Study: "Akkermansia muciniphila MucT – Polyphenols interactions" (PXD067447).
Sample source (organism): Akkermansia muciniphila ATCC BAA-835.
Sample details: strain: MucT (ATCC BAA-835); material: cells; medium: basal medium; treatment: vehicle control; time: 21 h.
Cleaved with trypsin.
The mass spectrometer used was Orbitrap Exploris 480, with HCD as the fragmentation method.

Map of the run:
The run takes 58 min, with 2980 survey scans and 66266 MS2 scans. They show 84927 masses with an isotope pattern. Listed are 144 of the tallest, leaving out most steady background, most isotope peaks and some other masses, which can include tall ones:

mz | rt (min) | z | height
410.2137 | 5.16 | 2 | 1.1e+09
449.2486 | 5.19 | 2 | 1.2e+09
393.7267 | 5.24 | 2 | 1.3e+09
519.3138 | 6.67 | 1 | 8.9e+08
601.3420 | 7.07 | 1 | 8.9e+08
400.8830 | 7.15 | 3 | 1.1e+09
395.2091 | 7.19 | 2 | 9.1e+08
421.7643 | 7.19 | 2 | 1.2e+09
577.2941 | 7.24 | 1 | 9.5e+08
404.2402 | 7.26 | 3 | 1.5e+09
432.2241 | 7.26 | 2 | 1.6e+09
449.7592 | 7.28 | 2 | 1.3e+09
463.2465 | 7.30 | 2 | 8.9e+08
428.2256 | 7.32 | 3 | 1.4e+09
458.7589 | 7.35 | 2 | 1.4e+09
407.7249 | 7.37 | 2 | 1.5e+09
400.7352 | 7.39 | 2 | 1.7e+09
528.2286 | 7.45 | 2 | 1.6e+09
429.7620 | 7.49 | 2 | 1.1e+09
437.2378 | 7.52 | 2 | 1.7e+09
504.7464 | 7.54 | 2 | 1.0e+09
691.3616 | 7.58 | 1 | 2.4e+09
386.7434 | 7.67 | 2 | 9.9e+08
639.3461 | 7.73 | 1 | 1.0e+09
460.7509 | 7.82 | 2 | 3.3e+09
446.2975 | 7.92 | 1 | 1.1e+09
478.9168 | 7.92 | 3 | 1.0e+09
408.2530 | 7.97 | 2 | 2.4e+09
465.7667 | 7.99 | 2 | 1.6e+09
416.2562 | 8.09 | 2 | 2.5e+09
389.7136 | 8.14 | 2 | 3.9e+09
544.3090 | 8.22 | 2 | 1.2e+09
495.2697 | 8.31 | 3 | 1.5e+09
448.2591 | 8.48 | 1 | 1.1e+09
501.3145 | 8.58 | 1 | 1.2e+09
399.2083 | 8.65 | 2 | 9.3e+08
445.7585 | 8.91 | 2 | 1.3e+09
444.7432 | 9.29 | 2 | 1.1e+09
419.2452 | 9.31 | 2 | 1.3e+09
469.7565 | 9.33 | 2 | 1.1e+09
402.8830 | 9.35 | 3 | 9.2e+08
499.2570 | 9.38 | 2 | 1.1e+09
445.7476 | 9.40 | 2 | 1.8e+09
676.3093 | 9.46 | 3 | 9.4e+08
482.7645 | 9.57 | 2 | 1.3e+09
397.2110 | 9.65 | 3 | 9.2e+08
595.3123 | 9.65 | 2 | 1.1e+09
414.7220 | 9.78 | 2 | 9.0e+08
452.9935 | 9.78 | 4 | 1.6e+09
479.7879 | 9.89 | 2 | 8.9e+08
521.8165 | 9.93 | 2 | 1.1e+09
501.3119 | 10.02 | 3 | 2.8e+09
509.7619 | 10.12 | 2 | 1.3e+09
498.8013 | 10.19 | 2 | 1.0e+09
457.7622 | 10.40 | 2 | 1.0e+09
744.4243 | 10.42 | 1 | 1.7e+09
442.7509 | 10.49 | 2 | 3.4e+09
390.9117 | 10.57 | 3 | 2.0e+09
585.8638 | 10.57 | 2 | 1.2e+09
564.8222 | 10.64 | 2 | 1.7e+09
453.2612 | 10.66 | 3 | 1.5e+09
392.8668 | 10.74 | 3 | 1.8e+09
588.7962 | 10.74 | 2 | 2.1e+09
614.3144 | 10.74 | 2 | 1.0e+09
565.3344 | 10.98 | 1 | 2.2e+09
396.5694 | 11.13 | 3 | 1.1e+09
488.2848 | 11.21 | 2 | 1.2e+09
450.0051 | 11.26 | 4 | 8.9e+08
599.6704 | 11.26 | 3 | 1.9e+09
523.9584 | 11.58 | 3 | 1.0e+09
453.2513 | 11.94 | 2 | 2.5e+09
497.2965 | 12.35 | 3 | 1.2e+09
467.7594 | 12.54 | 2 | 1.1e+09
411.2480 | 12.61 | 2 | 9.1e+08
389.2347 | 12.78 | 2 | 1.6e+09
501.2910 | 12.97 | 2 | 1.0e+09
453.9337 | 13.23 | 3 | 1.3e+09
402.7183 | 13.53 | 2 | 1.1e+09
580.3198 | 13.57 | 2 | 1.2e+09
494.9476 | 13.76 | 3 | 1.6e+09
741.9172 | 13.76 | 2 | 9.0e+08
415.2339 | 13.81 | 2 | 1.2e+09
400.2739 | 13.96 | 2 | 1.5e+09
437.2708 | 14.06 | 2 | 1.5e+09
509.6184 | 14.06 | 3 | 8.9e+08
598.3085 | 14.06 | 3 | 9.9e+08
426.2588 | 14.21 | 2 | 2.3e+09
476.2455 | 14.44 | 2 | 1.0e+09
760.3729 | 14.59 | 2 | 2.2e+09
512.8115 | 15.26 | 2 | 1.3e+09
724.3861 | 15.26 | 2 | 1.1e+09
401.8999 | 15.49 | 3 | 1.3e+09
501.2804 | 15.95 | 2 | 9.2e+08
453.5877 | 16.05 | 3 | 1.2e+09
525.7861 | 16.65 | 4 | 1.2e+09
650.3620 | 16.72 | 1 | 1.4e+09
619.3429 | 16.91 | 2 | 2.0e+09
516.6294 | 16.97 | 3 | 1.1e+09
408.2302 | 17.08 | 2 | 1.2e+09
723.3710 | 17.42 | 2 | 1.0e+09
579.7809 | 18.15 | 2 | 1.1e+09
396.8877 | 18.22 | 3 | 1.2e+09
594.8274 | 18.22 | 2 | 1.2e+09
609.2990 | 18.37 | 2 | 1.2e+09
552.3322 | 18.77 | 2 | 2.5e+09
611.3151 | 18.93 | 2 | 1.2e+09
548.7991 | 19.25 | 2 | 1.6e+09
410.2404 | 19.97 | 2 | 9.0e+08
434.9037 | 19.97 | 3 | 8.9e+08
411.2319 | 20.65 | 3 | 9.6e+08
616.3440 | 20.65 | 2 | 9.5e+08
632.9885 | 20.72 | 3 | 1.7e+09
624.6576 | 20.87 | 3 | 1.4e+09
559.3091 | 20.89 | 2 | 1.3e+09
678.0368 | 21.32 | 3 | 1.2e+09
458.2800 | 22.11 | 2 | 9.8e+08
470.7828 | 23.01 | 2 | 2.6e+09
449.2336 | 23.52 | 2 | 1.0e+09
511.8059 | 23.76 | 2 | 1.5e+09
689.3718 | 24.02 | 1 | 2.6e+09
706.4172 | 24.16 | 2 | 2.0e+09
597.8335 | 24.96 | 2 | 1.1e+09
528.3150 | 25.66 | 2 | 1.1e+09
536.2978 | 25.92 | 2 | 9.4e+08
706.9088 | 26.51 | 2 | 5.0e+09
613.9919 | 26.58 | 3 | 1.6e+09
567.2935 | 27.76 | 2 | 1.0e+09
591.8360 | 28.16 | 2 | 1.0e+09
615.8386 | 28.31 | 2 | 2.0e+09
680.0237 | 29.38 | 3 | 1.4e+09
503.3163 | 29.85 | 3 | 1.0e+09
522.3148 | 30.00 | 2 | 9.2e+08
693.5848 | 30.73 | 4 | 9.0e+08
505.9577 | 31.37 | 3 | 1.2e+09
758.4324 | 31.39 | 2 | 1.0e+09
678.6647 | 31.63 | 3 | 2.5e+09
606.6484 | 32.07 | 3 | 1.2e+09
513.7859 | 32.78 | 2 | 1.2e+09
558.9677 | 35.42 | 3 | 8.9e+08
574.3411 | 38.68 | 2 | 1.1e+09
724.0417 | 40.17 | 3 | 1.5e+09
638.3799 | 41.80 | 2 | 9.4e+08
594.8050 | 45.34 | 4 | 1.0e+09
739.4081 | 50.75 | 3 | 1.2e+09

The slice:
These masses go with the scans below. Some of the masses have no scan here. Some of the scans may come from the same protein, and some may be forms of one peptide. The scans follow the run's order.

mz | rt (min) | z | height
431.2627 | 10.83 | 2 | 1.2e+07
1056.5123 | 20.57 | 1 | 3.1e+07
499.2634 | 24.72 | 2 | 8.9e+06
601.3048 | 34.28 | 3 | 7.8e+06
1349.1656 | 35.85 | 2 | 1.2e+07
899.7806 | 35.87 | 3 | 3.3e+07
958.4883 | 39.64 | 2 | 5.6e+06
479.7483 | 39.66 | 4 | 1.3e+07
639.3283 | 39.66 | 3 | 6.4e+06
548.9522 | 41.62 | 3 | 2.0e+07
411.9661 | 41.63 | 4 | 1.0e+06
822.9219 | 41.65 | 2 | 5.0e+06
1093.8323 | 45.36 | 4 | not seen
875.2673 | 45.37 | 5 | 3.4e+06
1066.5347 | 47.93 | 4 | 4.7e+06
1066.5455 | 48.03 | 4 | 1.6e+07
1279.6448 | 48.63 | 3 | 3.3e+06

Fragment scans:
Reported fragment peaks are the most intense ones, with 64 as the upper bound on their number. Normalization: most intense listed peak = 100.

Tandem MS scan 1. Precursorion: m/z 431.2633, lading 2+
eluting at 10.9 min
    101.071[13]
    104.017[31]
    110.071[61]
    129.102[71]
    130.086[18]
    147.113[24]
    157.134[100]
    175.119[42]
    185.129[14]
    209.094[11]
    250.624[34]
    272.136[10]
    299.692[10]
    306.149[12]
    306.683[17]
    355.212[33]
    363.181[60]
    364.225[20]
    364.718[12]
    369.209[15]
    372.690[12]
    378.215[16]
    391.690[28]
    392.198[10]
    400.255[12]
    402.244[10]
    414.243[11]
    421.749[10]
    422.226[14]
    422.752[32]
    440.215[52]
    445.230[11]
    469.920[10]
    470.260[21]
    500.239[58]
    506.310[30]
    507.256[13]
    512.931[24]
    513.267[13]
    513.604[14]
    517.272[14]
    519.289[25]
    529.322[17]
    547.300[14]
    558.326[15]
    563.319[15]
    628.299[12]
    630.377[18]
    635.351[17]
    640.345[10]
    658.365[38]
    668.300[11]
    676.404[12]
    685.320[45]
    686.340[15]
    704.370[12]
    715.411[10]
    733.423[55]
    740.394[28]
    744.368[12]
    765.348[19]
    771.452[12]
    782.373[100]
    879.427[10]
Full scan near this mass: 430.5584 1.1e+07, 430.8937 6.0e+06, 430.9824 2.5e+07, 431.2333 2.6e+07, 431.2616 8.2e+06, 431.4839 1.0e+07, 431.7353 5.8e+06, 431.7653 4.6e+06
Identified fragments: y1-H2O at 129.102 | y1-NH3 at 130.086 | y1 at 147.113 | y4 at 400.255 | p-NH3++ at 422.752 | b5 at 519.289 | y5 at 563.319 | y6 at 676.404 | b7 at 715.411 | y7 at 733.423
Call: KGIYGPVK (confidence 0.90)
From: Beta-galactosidase (Amuc_0771, B2UQ71)
Likely co-fragmented peptide: ALEKRPFPPGQHGMR/4 at m/z 430.98, with y1 at 175.119 | b2 at 185.129 | y3 at 363.181 | y4 at 500.239 | y5 at 628.299 | y6 at 685.320 | y7 at 782.373 | y8 at 879.427

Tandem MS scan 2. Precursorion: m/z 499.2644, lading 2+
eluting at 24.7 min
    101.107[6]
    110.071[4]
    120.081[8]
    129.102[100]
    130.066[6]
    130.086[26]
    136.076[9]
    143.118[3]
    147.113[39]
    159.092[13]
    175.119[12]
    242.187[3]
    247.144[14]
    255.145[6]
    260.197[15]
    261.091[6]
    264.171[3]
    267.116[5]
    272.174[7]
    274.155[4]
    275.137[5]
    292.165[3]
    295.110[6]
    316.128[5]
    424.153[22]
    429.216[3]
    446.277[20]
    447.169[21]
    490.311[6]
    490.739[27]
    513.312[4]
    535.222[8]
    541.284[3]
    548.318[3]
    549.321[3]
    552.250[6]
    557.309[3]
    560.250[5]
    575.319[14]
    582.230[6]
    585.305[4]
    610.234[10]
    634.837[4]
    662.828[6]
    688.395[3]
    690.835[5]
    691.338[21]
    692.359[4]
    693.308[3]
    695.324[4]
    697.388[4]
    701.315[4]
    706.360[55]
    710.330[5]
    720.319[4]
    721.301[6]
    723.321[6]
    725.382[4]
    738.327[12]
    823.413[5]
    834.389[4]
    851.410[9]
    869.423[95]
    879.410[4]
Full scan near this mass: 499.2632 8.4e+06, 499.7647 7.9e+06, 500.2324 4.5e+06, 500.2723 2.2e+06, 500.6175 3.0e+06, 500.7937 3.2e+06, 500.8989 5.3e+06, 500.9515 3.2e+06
Identified fragments: a1 at 101.107 | y1-H2O at 129.102 | y1-NH3 at 130.086 | imm Y at 136.076 | y1 at 147.113 | imm W at 159.092 | y2-H2O at 242.187 | y2 at 260.197 | internal ME at 261.091 | a2 at 264.171 | internal YM-CO at 267.116 | b2-H2O at 274.155 | b2-NH3 at 275.137 | b2 at 292.165 | internal YM at 295.110 | internal EW at 316.128 | internal YME at 424.153 | internal EWL at 429.216 | y3 at 446.277 | internal MEW at 447.169 | b4-NH3 at 535.222 | b4 at 552.250 | y4-H2O at 557.309 | internal MEWL at 560.250 | y4 at 575.319 | internal YMEW at 610.234 | y5 at 706.360 | a5 at 710.330 | b5-H2O at 720.319 | b5-NH3 at 721.301 | b5 at 738.327 | a6 at 823.413 | b6-NH3 at 834.389 | b6 at 851.410 | y6 at 869.423
Call: KYMEWLK (confidence 0.99)
From: Beta-galactosidase (Amuc_0771, B2UQ71)

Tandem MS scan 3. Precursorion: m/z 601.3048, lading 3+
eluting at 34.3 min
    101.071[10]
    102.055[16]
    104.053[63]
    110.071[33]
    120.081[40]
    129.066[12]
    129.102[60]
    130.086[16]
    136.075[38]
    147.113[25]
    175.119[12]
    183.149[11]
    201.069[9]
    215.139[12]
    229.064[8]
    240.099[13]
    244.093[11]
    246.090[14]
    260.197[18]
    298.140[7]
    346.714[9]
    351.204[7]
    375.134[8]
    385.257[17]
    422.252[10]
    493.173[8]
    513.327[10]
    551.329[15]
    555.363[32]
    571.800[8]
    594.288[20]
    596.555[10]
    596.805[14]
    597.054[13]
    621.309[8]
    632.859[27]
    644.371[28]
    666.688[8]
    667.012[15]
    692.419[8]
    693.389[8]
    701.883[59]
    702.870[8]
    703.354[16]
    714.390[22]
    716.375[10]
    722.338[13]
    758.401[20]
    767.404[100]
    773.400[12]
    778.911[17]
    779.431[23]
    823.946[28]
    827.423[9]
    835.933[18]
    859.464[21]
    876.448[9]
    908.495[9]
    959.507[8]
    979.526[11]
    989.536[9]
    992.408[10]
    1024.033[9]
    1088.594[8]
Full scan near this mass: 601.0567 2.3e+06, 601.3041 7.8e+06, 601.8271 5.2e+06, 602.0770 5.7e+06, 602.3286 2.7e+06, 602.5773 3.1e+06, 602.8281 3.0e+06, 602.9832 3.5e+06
Identified fragments: imm Q at 101.071 | imm E at 102.055 | imm M at 104.053 | y1-H2O at 129.102 | y1-NH3 at 130.086 | imm Y at 136.075 | y1 at 147.113 | b2-NH3 at 229.064 | b2 at 246.090 | y2 at 260.197 | b3 at 375.134 | y9++ at 551.329 | y10++ at 632.859 | y11++ at 714.390 | y12++ at 778.911 | y13-NH3++ at 827.423 | y13++ at 835.933
Call: MNEYYAQMREIILK (confidence 0.99)
From: Beta-galactosidase (Amuc_0771, B2UQ71)

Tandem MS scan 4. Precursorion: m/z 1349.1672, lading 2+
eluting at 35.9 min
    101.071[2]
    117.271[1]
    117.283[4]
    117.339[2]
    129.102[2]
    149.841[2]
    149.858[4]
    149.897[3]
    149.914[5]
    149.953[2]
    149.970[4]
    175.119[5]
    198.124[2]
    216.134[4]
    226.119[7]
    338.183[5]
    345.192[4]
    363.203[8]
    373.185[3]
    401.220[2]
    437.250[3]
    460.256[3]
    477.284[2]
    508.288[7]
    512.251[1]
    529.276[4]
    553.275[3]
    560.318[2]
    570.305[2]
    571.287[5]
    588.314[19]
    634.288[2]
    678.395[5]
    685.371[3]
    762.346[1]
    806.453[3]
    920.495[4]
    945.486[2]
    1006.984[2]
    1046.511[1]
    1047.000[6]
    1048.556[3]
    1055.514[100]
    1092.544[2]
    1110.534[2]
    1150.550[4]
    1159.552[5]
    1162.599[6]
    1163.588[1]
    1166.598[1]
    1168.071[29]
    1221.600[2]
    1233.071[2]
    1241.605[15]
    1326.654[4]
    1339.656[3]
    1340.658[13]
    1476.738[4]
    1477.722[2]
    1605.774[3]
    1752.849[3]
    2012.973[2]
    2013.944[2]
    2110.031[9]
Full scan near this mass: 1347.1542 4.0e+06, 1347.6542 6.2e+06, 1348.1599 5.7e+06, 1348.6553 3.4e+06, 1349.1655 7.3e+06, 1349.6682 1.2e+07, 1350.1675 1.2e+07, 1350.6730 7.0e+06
Identified fragments: imm Q at 101.071 | y1 at 175.119 | b2-H2O at 198.124 | b2 at 216.134 | internal PQ at 226.119 | y2 at 338.183 | b3-H2O at 345.192 | b3 at 363.203 | internal FPQ at 373.185 | y3 at 437.250 | b4 at 460.256 | y4 at 508.288 | a5 at 560.318 | b5-H2O at 570.305 | b5-NH3 at 571.287 | b5 at 588.314 | internal PPYFE at 634.288 | y6 at 678.395 | b6 at 685.371 | internal PPYFEQ at 762.346 | y7 at 806.453 | y8 at 920.495 | b8 at 945.486 | y16++ at 1006.984 | y17-H2O++ at 1046.511 | y17-NH3++ at 1047.000 | y9 at 1048.556 | y17++ at 1055.514 | b9 at 1092.544 | y18-H2O++ at 1110.534 | y19-NH3++ at 1159.552 | y10 at 1162.599 | y19++ at 1168.071 | b10 at 1221.600 | y20++ at 1241.605 | p-NH3++ at 1340.658 | y12 at 1476.738 | y13 at 1605.774 | y14 at 1752.849 | y16 at 2012.973 | y17 at 2110.031
Call: SKFPQPPYFEQWNQNQGIAVYR (confidence 0.99)
From: Beta-galactosidase (Amuc_0771, B2UQ71)

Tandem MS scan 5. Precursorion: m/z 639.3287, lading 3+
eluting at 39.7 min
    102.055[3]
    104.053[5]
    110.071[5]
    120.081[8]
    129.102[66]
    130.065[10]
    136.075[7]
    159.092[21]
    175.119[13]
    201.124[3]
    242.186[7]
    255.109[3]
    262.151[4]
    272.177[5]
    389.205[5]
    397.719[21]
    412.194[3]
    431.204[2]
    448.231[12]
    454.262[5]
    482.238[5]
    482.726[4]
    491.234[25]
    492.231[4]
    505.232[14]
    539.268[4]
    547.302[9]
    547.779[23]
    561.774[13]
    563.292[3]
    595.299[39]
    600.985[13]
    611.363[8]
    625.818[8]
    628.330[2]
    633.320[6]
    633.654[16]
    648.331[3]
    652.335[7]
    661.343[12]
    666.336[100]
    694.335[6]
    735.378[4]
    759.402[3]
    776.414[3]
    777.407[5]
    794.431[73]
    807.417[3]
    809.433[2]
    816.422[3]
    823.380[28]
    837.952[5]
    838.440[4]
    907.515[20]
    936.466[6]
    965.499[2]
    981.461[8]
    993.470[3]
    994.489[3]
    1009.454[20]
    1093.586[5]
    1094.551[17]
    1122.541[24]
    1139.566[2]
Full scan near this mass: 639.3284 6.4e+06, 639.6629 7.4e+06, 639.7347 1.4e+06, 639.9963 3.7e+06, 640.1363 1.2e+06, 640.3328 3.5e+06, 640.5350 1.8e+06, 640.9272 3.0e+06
Identified fragments: imm E at 102.055 | imm M at 104.053 | imm F at 120.081 | imm Y at 136.075 | imm W at 159.092 | y1 at 175.119 | internal LK at 242.186 | b2-NH3 at 255.109 | y2 at 262.151 | y6-NH3++ at 389.205 | y6++ at 397.719 | b6++ at 412.194 | y3-NH3 at 431.204 | y3 at 448.231 | y7++ at 454.262 | b7++ at 505.232 | y8++ at 547.302 | b8++ at 561.774 | b4 at 563.292 | y4 at 595.299 | y13+++ at 600.985 | b9++ at 625.818 | p-H2O+++ at 633.320 | p-NH3+++ at 633.654 | y5-H2O at 648.331 | b10-H2O++ at 652.335 | b10++ at 661.343 | y5 at 666.336 | b5 at 694.335 | y6-H2O at 776.414 | y6-NH3 at 777.407 | y6 at 794.431 | b6 at 823.380 | y7 at 907.515 | a7 at 981.461 | b7 at 1009.454 | y8 at 1093.586 | a8 at 1094.551 | b8 at 1122.541
Call: DRKYMEWLKAFWSR (confidence 0.99)
From: Beta-galactosidase (Amuc_0771, B2UQ71)

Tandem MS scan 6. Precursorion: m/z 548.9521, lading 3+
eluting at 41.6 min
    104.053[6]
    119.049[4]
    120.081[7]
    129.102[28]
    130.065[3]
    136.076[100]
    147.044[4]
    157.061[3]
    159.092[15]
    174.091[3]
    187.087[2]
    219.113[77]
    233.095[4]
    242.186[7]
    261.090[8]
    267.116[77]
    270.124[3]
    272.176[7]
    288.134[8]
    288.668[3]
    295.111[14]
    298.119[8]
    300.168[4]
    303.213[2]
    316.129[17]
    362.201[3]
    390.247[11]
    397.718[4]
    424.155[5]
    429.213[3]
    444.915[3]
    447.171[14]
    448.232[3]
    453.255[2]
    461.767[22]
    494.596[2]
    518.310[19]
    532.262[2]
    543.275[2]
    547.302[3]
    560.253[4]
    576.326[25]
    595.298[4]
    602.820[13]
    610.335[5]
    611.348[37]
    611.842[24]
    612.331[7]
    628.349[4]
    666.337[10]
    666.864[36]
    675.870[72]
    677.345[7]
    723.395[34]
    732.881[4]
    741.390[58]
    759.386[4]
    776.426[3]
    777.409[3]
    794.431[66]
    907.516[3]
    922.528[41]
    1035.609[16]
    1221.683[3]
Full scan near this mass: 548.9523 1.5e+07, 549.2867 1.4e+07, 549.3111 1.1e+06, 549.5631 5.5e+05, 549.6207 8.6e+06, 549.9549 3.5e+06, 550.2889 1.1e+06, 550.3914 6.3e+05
Identified fragments: imm M at 104.053 | imm F at 120.081 | y1-H2O at 129.102 | imm Y at 136.076 | imm W at 159.092 | internal AF at 219.113 | internal ME-CO at 233.095 | internal LK at 242.186 | internal ME at 261.090 | a2 at 267.116 | internal EW-CO at 288.134 | y4++ at 288.668 | b2 at 295.111 | internal EW-H2O at 298.119 | y2 at 303.213 | internal EW at 316.129 | y5++ at 362.201 | y3 at 390.247 | y6++ at 397.718 | b3 at 424.155 | internal EWL at 429.213 | internal MEW at 447.171 | y7-NH3++ at 453.255 | y7++ at 461.767 | y11+++ at 494.596 | y8++ at 518.310 | p-NH3+++ at 543.275 | internal MEWL at 560.253 | y4 at 576.326 | y9++ at 611.348 | y10-H2O++ at 666.864 | y10++ at 675.870 | y5 at 723.395 | y11-NH3++ at 732.881 | y11++ at 741.390 | y6-H2O at 776.426 | y6-NH3 at 777.409 | y6 at 794.431 | y7 at 922.528 | y8 at 1035.609 | y9 at 1221.683
Call: YMEWLKAFWSRK (confidence 0.99)
From: Beta-galactosidase (Amuc_0771, B2UQ71)

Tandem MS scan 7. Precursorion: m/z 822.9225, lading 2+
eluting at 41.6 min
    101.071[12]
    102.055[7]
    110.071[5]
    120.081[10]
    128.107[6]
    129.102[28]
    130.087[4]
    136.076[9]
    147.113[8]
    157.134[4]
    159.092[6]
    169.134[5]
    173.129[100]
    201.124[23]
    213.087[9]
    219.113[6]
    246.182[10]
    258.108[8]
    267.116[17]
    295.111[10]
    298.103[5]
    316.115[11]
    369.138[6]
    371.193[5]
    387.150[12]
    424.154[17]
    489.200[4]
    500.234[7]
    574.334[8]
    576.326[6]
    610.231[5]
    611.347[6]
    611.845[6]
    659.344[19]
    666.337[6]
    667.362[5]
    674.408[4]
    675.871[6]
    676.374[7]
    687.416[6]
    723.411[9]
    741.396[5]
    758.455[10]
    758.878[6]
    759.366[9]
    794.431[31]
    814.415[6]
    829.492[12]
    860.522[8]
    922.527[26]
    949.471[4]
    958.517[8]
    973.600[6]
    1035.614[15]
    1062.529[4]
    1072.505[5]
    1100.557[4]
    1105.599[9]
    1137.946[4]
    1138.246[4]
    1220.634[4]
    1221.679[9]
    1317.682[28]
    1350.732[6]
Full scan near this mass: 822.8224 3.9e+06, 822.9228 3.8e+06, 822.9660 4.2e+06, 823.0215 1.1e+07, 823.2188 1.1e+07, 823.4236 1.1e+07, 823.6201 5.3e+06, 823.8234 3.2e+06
The same neutral mass as scan 6, in a different charge state and at about the same time. Recurring here: that scan's y4, y6, y7, y8, y9, y9++, y10++ and y11++.
Identified fragments: imm E at 102.055 | imm F at 120.081 | y1-H2O at 129.102 | y1-NH3 at 130.087 | imm Y at 136.076 | y1 at 147.113 | imm W at 159.092 | a2 at 267.116 | b2 at 295.111 | b3 at 424.154 | y4 at 576.326 | b4 at 610.231 | y9++ at 611.347 | y9++ isotope at 611.845 | y10-NH3++ at 667.362 | y10++ at 675.871 | y10++ isotope at 676.374 | y11++ at 741.396 | y6 at 794.431 | p-NH3++ at 814.415 | y7 at 922.527 | y8 at 1035.614 | y9 at 1221.679 | y10 at 1350.732
Call: YMEWLKAFWSRK (confidence 0.99)
From: Beta-galactosidase (Amuc_0771, B2UQ71)

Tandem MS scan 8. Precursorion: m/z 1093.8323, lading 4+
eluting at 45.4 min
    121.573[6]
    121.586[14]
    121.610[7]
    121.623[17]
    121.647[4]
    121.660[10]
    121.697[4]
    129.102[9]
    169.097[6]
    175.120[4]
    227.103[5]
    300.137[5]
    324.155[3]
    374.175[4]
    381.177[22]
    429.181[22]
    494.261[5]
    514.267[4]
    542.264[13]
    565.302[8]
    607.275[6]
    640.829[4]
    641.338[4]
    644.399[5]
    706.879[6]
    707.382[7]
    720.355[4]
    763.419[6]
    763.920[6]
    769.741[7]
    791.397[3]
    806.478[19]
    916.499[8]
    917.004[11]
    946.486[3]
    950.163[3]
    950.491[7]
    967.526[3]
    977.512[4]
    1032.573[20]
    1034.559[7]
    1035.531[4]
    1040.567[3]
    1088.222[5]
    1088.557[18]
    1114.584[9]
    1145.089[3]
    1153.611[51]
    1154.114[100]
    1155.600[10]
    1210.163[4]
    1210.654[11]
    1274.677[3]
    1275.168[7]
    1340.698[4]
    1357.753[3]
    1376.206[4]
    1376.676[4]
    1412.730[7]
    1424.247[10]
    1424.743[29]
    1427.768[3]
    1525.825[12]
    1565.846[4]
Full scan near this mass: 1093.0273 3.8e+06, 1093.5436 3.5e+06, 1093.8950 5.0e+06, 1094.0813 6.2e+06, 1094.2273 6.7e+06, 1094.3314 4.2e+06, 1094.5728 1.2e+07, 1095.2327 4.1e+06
Identified fragments: y1 at 175.120 | internal PAM at 300.137 | internal PPE at 324.155 | internal MEI at 374.175 | internal PPAD at 381.177 | internal PAME at 429.181 | internal PPADI at 494.261 | internal PAMEI at 542.264 | internal PPEAAV at 565.302 | internal PEPPAD at 607.275 | y5 at 644.399 | b14++ at 706.879 | b14++ isotope at 707.382 | b15++ at 763.419 | b15++ isotope at 763.920 | b8 at 806.478 | y16++ at 916.499 | y16++ isotope at 917.004 | b19++ at 977.512 | b10 at 1032.573 | y18++ at 1040.567 | y20-NH3++ at 1145.089 | y20++ at 1153.611 | y20++ isotope at 1154.114 | y21++ at 1210.163 | y21++ isotope at 1210.654 | y22++ at 1274.677 | b14 at 1412.730 | y25++ at 1424.247 | y25++ isotope at 1424.743 | y12 at 1427.768 | b15 at 1525.825
Call: KLPPEAAVPEPPADIPAMEIPEFTPAVHAGLWENLPKPFR (confidence 0.90)
From: Beta-galactosidase (Amuc_0771, B2UQ71)

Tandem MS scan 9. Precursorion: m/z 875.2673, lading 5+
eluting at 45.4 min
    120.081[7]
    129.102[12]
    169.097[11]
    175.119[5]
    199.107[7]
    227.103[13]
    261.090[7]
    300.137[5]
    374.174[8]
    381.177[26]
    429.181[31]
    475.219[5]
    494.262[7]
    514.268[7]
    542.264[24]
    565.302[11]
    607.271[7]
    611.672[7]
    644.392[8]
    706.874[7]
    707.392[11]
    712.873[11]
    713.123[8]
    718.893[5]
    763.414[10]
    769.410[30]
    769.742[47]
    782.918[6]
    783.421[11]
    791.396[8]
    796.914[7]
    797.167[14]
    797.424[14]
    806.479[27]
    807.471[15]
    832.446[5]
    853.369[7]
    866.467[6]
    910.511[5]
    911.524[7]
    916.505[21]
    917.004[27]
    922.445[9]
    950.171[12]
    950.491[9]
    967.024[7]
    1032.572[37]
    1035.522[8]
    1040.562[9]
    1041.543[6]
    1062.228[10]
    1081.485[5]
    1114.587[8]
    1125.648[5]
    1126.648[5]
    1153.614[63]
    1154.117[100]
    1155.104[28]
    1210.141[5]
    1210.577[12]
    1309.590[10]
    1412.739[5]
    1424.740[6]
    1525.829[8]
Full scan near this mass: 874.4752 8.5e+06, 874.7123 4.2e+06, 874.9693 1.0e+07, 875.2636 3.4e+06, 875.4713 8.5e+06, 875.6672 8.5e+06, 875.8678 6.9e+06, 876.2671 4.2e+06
The same neutral mass as scan 8, at another charge and at about the same time. Recurring here: that scan's b15, b15++, y1, y5, y16++, y18++, y20++ and y21++.
Identified fragments: imm F at 120.081 | y1 at 175.119 | internal PAM at 300.137 | internal MEI at 374.174 | internal PPAD at 381.177 | internal PAME at 429.181 | internal PEFT at 475.219 | internal PPADI at 494.262 | internal PAMEI at 542.264 | internal PPEAAV at 565.302 | internal PEPPAD at 607.271 | y5 at 644.392 | b14++ at 706.874 | b15++ at 763.414 | y20+++ at 769.410 | y20+++ isotope at 769.742 | y13++ at 782.918 | b8 at 806.479 | y14++ at 832.446 | y16++ at 916.505 | y16++ isotope at 917.004 | y17++ at 967.024 | b10 at 1032.572 | y18++ at 1040.562 | y20++ at 1153.614 | y20++ isotope at 1154.117 | y21++ at 1210.141 | b14 at 1412.739 | b15 at 1525.829
Call: KLPPEAAVPEPPADIPAMEIPEFTPAVHAGLWENLPKPFR (confidence 0.90)
From: Beta-galactosidase (Amuc_0771, B2UQ71)

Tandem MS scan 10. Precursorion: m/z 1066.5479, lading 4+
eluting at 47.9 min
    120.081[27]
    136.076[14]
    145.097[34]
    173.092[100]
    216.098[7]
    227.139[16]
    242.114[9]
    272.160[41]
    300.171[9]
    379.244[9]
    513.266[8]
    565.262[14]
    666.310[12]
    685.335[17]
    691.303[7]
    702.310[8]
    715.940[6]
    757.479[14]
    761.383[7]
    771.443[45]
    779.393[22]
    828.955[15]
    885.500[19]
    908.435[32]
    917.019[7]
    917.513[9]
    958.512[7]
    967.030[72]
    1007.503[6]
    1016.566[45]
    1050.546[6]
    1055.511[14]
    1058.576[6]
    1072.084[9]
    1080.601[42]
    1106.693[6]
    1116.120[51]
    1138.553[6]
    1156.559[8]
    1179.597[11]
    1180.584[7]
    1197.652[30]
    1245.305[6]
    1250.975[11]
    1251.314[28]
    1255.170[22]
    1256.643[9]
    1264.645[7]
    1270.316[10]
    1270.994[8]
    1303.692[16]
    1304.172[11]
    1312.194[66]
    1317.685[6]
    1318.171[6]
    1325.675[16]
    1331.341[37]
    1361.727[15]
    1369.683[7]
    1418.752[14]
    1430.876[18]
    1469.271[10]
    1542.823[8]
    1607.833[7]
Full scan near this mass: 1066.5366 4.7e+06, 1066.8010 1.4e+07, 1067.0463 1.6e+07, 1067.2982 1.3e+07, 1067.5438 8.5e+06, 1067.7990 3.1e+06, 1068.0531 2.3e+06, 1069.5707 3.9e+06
Identified fragments: imm F at 120.081 | imm Y at 136.076 | a2 at 145.097 | b2 at 173.092 | internal TN at 216.098 | internal PSG at 242.114 | b3 at 272.160 | y6++ at 379.244 | b6 at 513.266 | internal PSGPPE at 565.262 | y6 at 757.479 | y14++ at 771.443 | y15++ at 828.955 | y16++ at 885.500 | y17-NH3++ at 958.512 | y17++ at 967.030 | y18++ at 1016.566 | b11 at 1050.546 | y19-NH3++ at 1072.084 | y19++ at 1080.601 | y20++ at 1116.120 | b12 at 1179.597 | y21++ at 1197.652 | y33+++ at 1250.975 | y33+++ isotope at 1251.314 | y22++ at 1255.170 | y23++ at 1312.194 | y36+++ at 1331.341 | y24++ at 1361.727 | y25++ at 1418.752 | y26++ at 1469.271
Call: TAVPSGPPETLEFTNVNDYAQVYLDGELVGTLDRRLGQK (confidence 0.99)
From: Beta-galactosidase (Amuc_0771, B2UQ71)

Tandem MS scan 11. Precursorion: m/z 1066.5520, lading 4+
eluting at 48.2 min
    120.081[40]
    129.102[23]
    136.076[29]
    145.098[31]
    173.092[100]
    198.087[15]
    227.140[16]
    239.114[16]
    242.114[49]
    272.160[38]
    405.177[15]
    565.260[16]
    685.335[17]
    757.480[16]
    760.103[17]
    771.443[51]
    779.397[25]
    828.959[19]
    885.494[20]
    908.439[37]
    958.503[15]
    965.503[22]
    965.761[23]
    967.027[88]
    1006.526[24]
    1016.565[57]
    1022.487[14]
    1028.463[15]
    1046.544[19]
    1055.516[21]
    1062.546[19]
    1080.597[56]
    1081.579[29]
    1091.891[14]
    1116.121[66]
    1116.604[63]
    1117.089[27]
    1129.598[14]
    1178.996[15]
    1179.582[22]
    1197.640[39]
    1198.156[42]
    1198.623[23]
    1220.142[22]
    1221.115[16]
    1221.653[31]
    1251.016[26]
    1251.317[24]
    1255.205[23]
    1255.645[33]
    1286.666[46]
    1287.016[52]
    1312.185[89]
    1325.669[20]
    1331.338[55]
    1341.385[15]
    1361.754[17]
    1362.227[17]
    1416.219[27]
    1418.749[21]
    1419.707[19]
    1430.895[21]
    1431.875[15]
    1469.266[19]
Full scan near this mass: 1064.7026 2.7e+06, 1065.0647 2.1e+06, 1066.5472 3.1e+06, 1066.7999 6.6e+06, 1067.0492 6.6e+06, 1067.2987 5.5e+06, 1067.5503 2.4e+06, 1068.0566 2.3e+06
Same precursor as scan 10 and at about the same time. Shared peaks include scan 10's y18++, y19++, y20++, y21++, y23++, y25++, y26++ and y36+++.
Identified fragments: imm F at 120.081 | y1-H2O at 129.102 | imm Y at 136.076 | a2 at 145.098 | b2 at 173.092 | internal PSG at 242.114 | b3 at 272.160 | internal PSGPPE at 565.260 | y6 at 757.480 | y14++ at 771.443 | y15++ at 828.959 | y16++ at 885.494 | y17-NH3++ at 958.503 | y17++ at 967.027 | y18++ at 1016.565 | y19++ at 1080.597 | y20++ at 1116.121 | b12 at 1179.582 | y21++ at 1197.640 | y23++ at 1312.185 | y36+++ at 1331.338 | y25++ at 1418.749 | y26++ at 1469.266
Call: TAVPSGPPETLEFTNVNDYAQVYLDGELVGTLDRRLGQK (confidence 0.90)
From: Beta-galactosidase (Amuc_0771, B2UQ71)

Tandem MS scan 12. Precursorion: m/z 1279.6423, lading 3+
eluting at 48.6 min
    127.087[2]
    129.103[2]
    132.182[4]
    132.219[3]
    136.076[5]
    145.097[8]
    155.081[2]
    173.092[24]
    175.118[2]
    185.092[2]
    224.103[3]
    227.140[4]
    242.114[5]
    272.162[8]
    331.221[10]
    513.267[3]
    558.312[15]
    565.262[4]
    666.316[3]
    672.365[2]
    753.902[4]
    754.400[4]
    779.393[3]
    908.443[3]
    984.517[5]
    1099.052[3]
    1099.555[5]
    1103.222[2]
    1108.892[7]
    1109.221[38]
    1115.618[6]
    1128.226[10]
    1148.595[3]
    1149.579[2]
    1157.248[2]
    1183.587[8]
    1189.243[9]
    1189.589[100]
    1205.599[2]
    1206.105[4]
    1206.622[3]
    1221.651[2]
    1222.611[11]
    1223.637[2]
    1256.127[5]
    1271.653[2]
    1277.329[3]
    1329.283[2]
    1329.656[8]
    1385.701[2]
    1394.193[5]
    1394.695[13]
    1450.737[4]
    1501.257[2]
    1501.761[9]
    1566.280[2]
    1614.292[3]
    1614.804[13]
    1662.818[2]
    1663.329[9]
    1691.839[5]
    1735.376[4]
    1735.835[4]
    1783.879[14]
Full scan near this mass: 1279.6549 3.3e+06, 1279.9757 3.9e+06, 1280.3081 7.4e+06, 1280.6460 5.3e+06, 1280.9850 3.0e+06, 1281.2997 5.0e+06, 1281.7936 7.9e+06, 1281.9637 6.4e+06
Compared with scan 10, this peptide measures about 426.26 Da lighter. The peaks in common include that scan's b2, b3 and b6. Shifted by that mass, divided by the ion's charge: that scan's y6 to 331.221 (y2 here), y14++ to 558.312 (y10++ here), y16++ to 672.365 (y12++ here), y17++ to 753.902 (y13++ here), y21++ to 984.517 (y17++ here).
Identified fragments: imm Y at 136.076 | a2 at 145.097 | b2-H2O at 155.081 | b2 at 173.092 | y1 at 175.118 | internal PSG-H2O at 224.103 | internal PSG at 242.114 | b3 at 272.162 | y2 at 331.221 | b6 at 513.267 | y10++ at 558.312 | internal PSGPPE at 565.262 | y12++ at 672.365 | y13++ at 753.902 | y13++ isotope at 754.400 | y17++ at 984.517 | y19++ at 1099.052 | y19++ isotope at 1099.555 | y10 at 1115.618 | y20++ at 1148.595 | y21++ at 1205.599 | y21++ isotope at 1206.105 | y22++ at 1256.127 | y23++ at 1329.656 | y24++ at 1394.193 | y24++ isotope at 1394.695 | y25++ at 1450.737 | y26++ at 1501.257 | y28++ at 1614.292 | y29++ at 1662.818
Call: TAVPSGPPETLEFTNVNDYAQVYLDGELVGTLDRR (confidence 0.99)
From: Beta-galactosidase (Amuc_0771, B2UQ71)

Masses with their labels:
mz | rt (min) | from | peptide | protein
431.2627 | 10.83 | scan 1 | KGIYGPVK | Beta-galactosidase (B2UQ71)
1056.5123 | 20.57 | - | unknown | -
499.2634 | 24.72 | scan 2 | KYMEWLK | Beta-galactosidase (B2UQ71)
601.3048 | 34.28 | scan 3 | MNEYYAQMREIILK | Beta-galactosidase (B2UQ71)
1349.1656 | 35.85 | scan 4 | SKFPQPPYFEQWNQNQGIAVYR | Beta-galactosidase (B2UQ71)
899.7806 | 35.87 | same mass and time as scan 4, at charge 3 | SKFPQPPYFEQWNQNQGIAVYR | Beta-galactosidase (B2UQ71)
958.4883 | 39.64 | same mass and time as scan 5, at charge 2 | DRKYMEWLKAFWSR | Beta-galactosidase (B2UQ71)
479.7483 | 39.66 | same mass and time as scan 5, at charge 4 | DRKYMEWLKAFWSR | Beta-galactosidase (B2UQ71)
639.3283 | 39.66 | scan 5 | DRKYMEWLKAFWSR | Beta-galactosidase (B2UQ71)
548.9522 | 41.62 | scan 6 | YMEWLKAFWSRK | Beta-galactosidase (B2UQ71)
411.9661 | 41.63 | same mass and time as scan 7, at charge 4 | YMEWLKAFWSRK | Beta-galactosidase (B2UQ71)
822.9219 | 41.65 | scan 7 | YMEWLKAFWSRK | Beta-galactosidase (B2UQ71)
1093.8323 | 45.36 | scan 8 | KLPPEAAVPEPPADIPAMEIPEFTPAVHAGLWENLPKPFR | Beta-galactosidase (B2UQ71)
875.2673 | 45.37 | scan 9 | KLPPEAAVPEPPADIPAMEIPEFTPAVHAGLWENLPKPFR | Beta-galactosidase (B2UQ71)
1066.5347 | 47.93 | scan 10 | TAVPSGPPETLEFTNVNDYAQVYLDGELVGTLDRRLGQK | Beta-galactosidase (B2UQ71)
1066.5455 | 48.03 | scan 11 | TAVPSGPPETLEFTNVNDYAQVYLDGELVGTLDRRLGQK | Beta-galactosidase (B2UQ71)
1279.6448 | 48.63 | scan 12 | TAVPSGPPETLEFTNVNDYAQVYLDGELVGTLDRR | Beta-galactosidase (B2UQ71)

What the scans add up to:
- Scans 1, 2, 3, 4, 5, 6, 7, 8, 9, 10, 11 and 12: 9 peptides of Beta-galactosidase (Amuc_0771, B2UQ71). These scans cover residues 212-226, 357-471 and 505-512 of its 643 residues.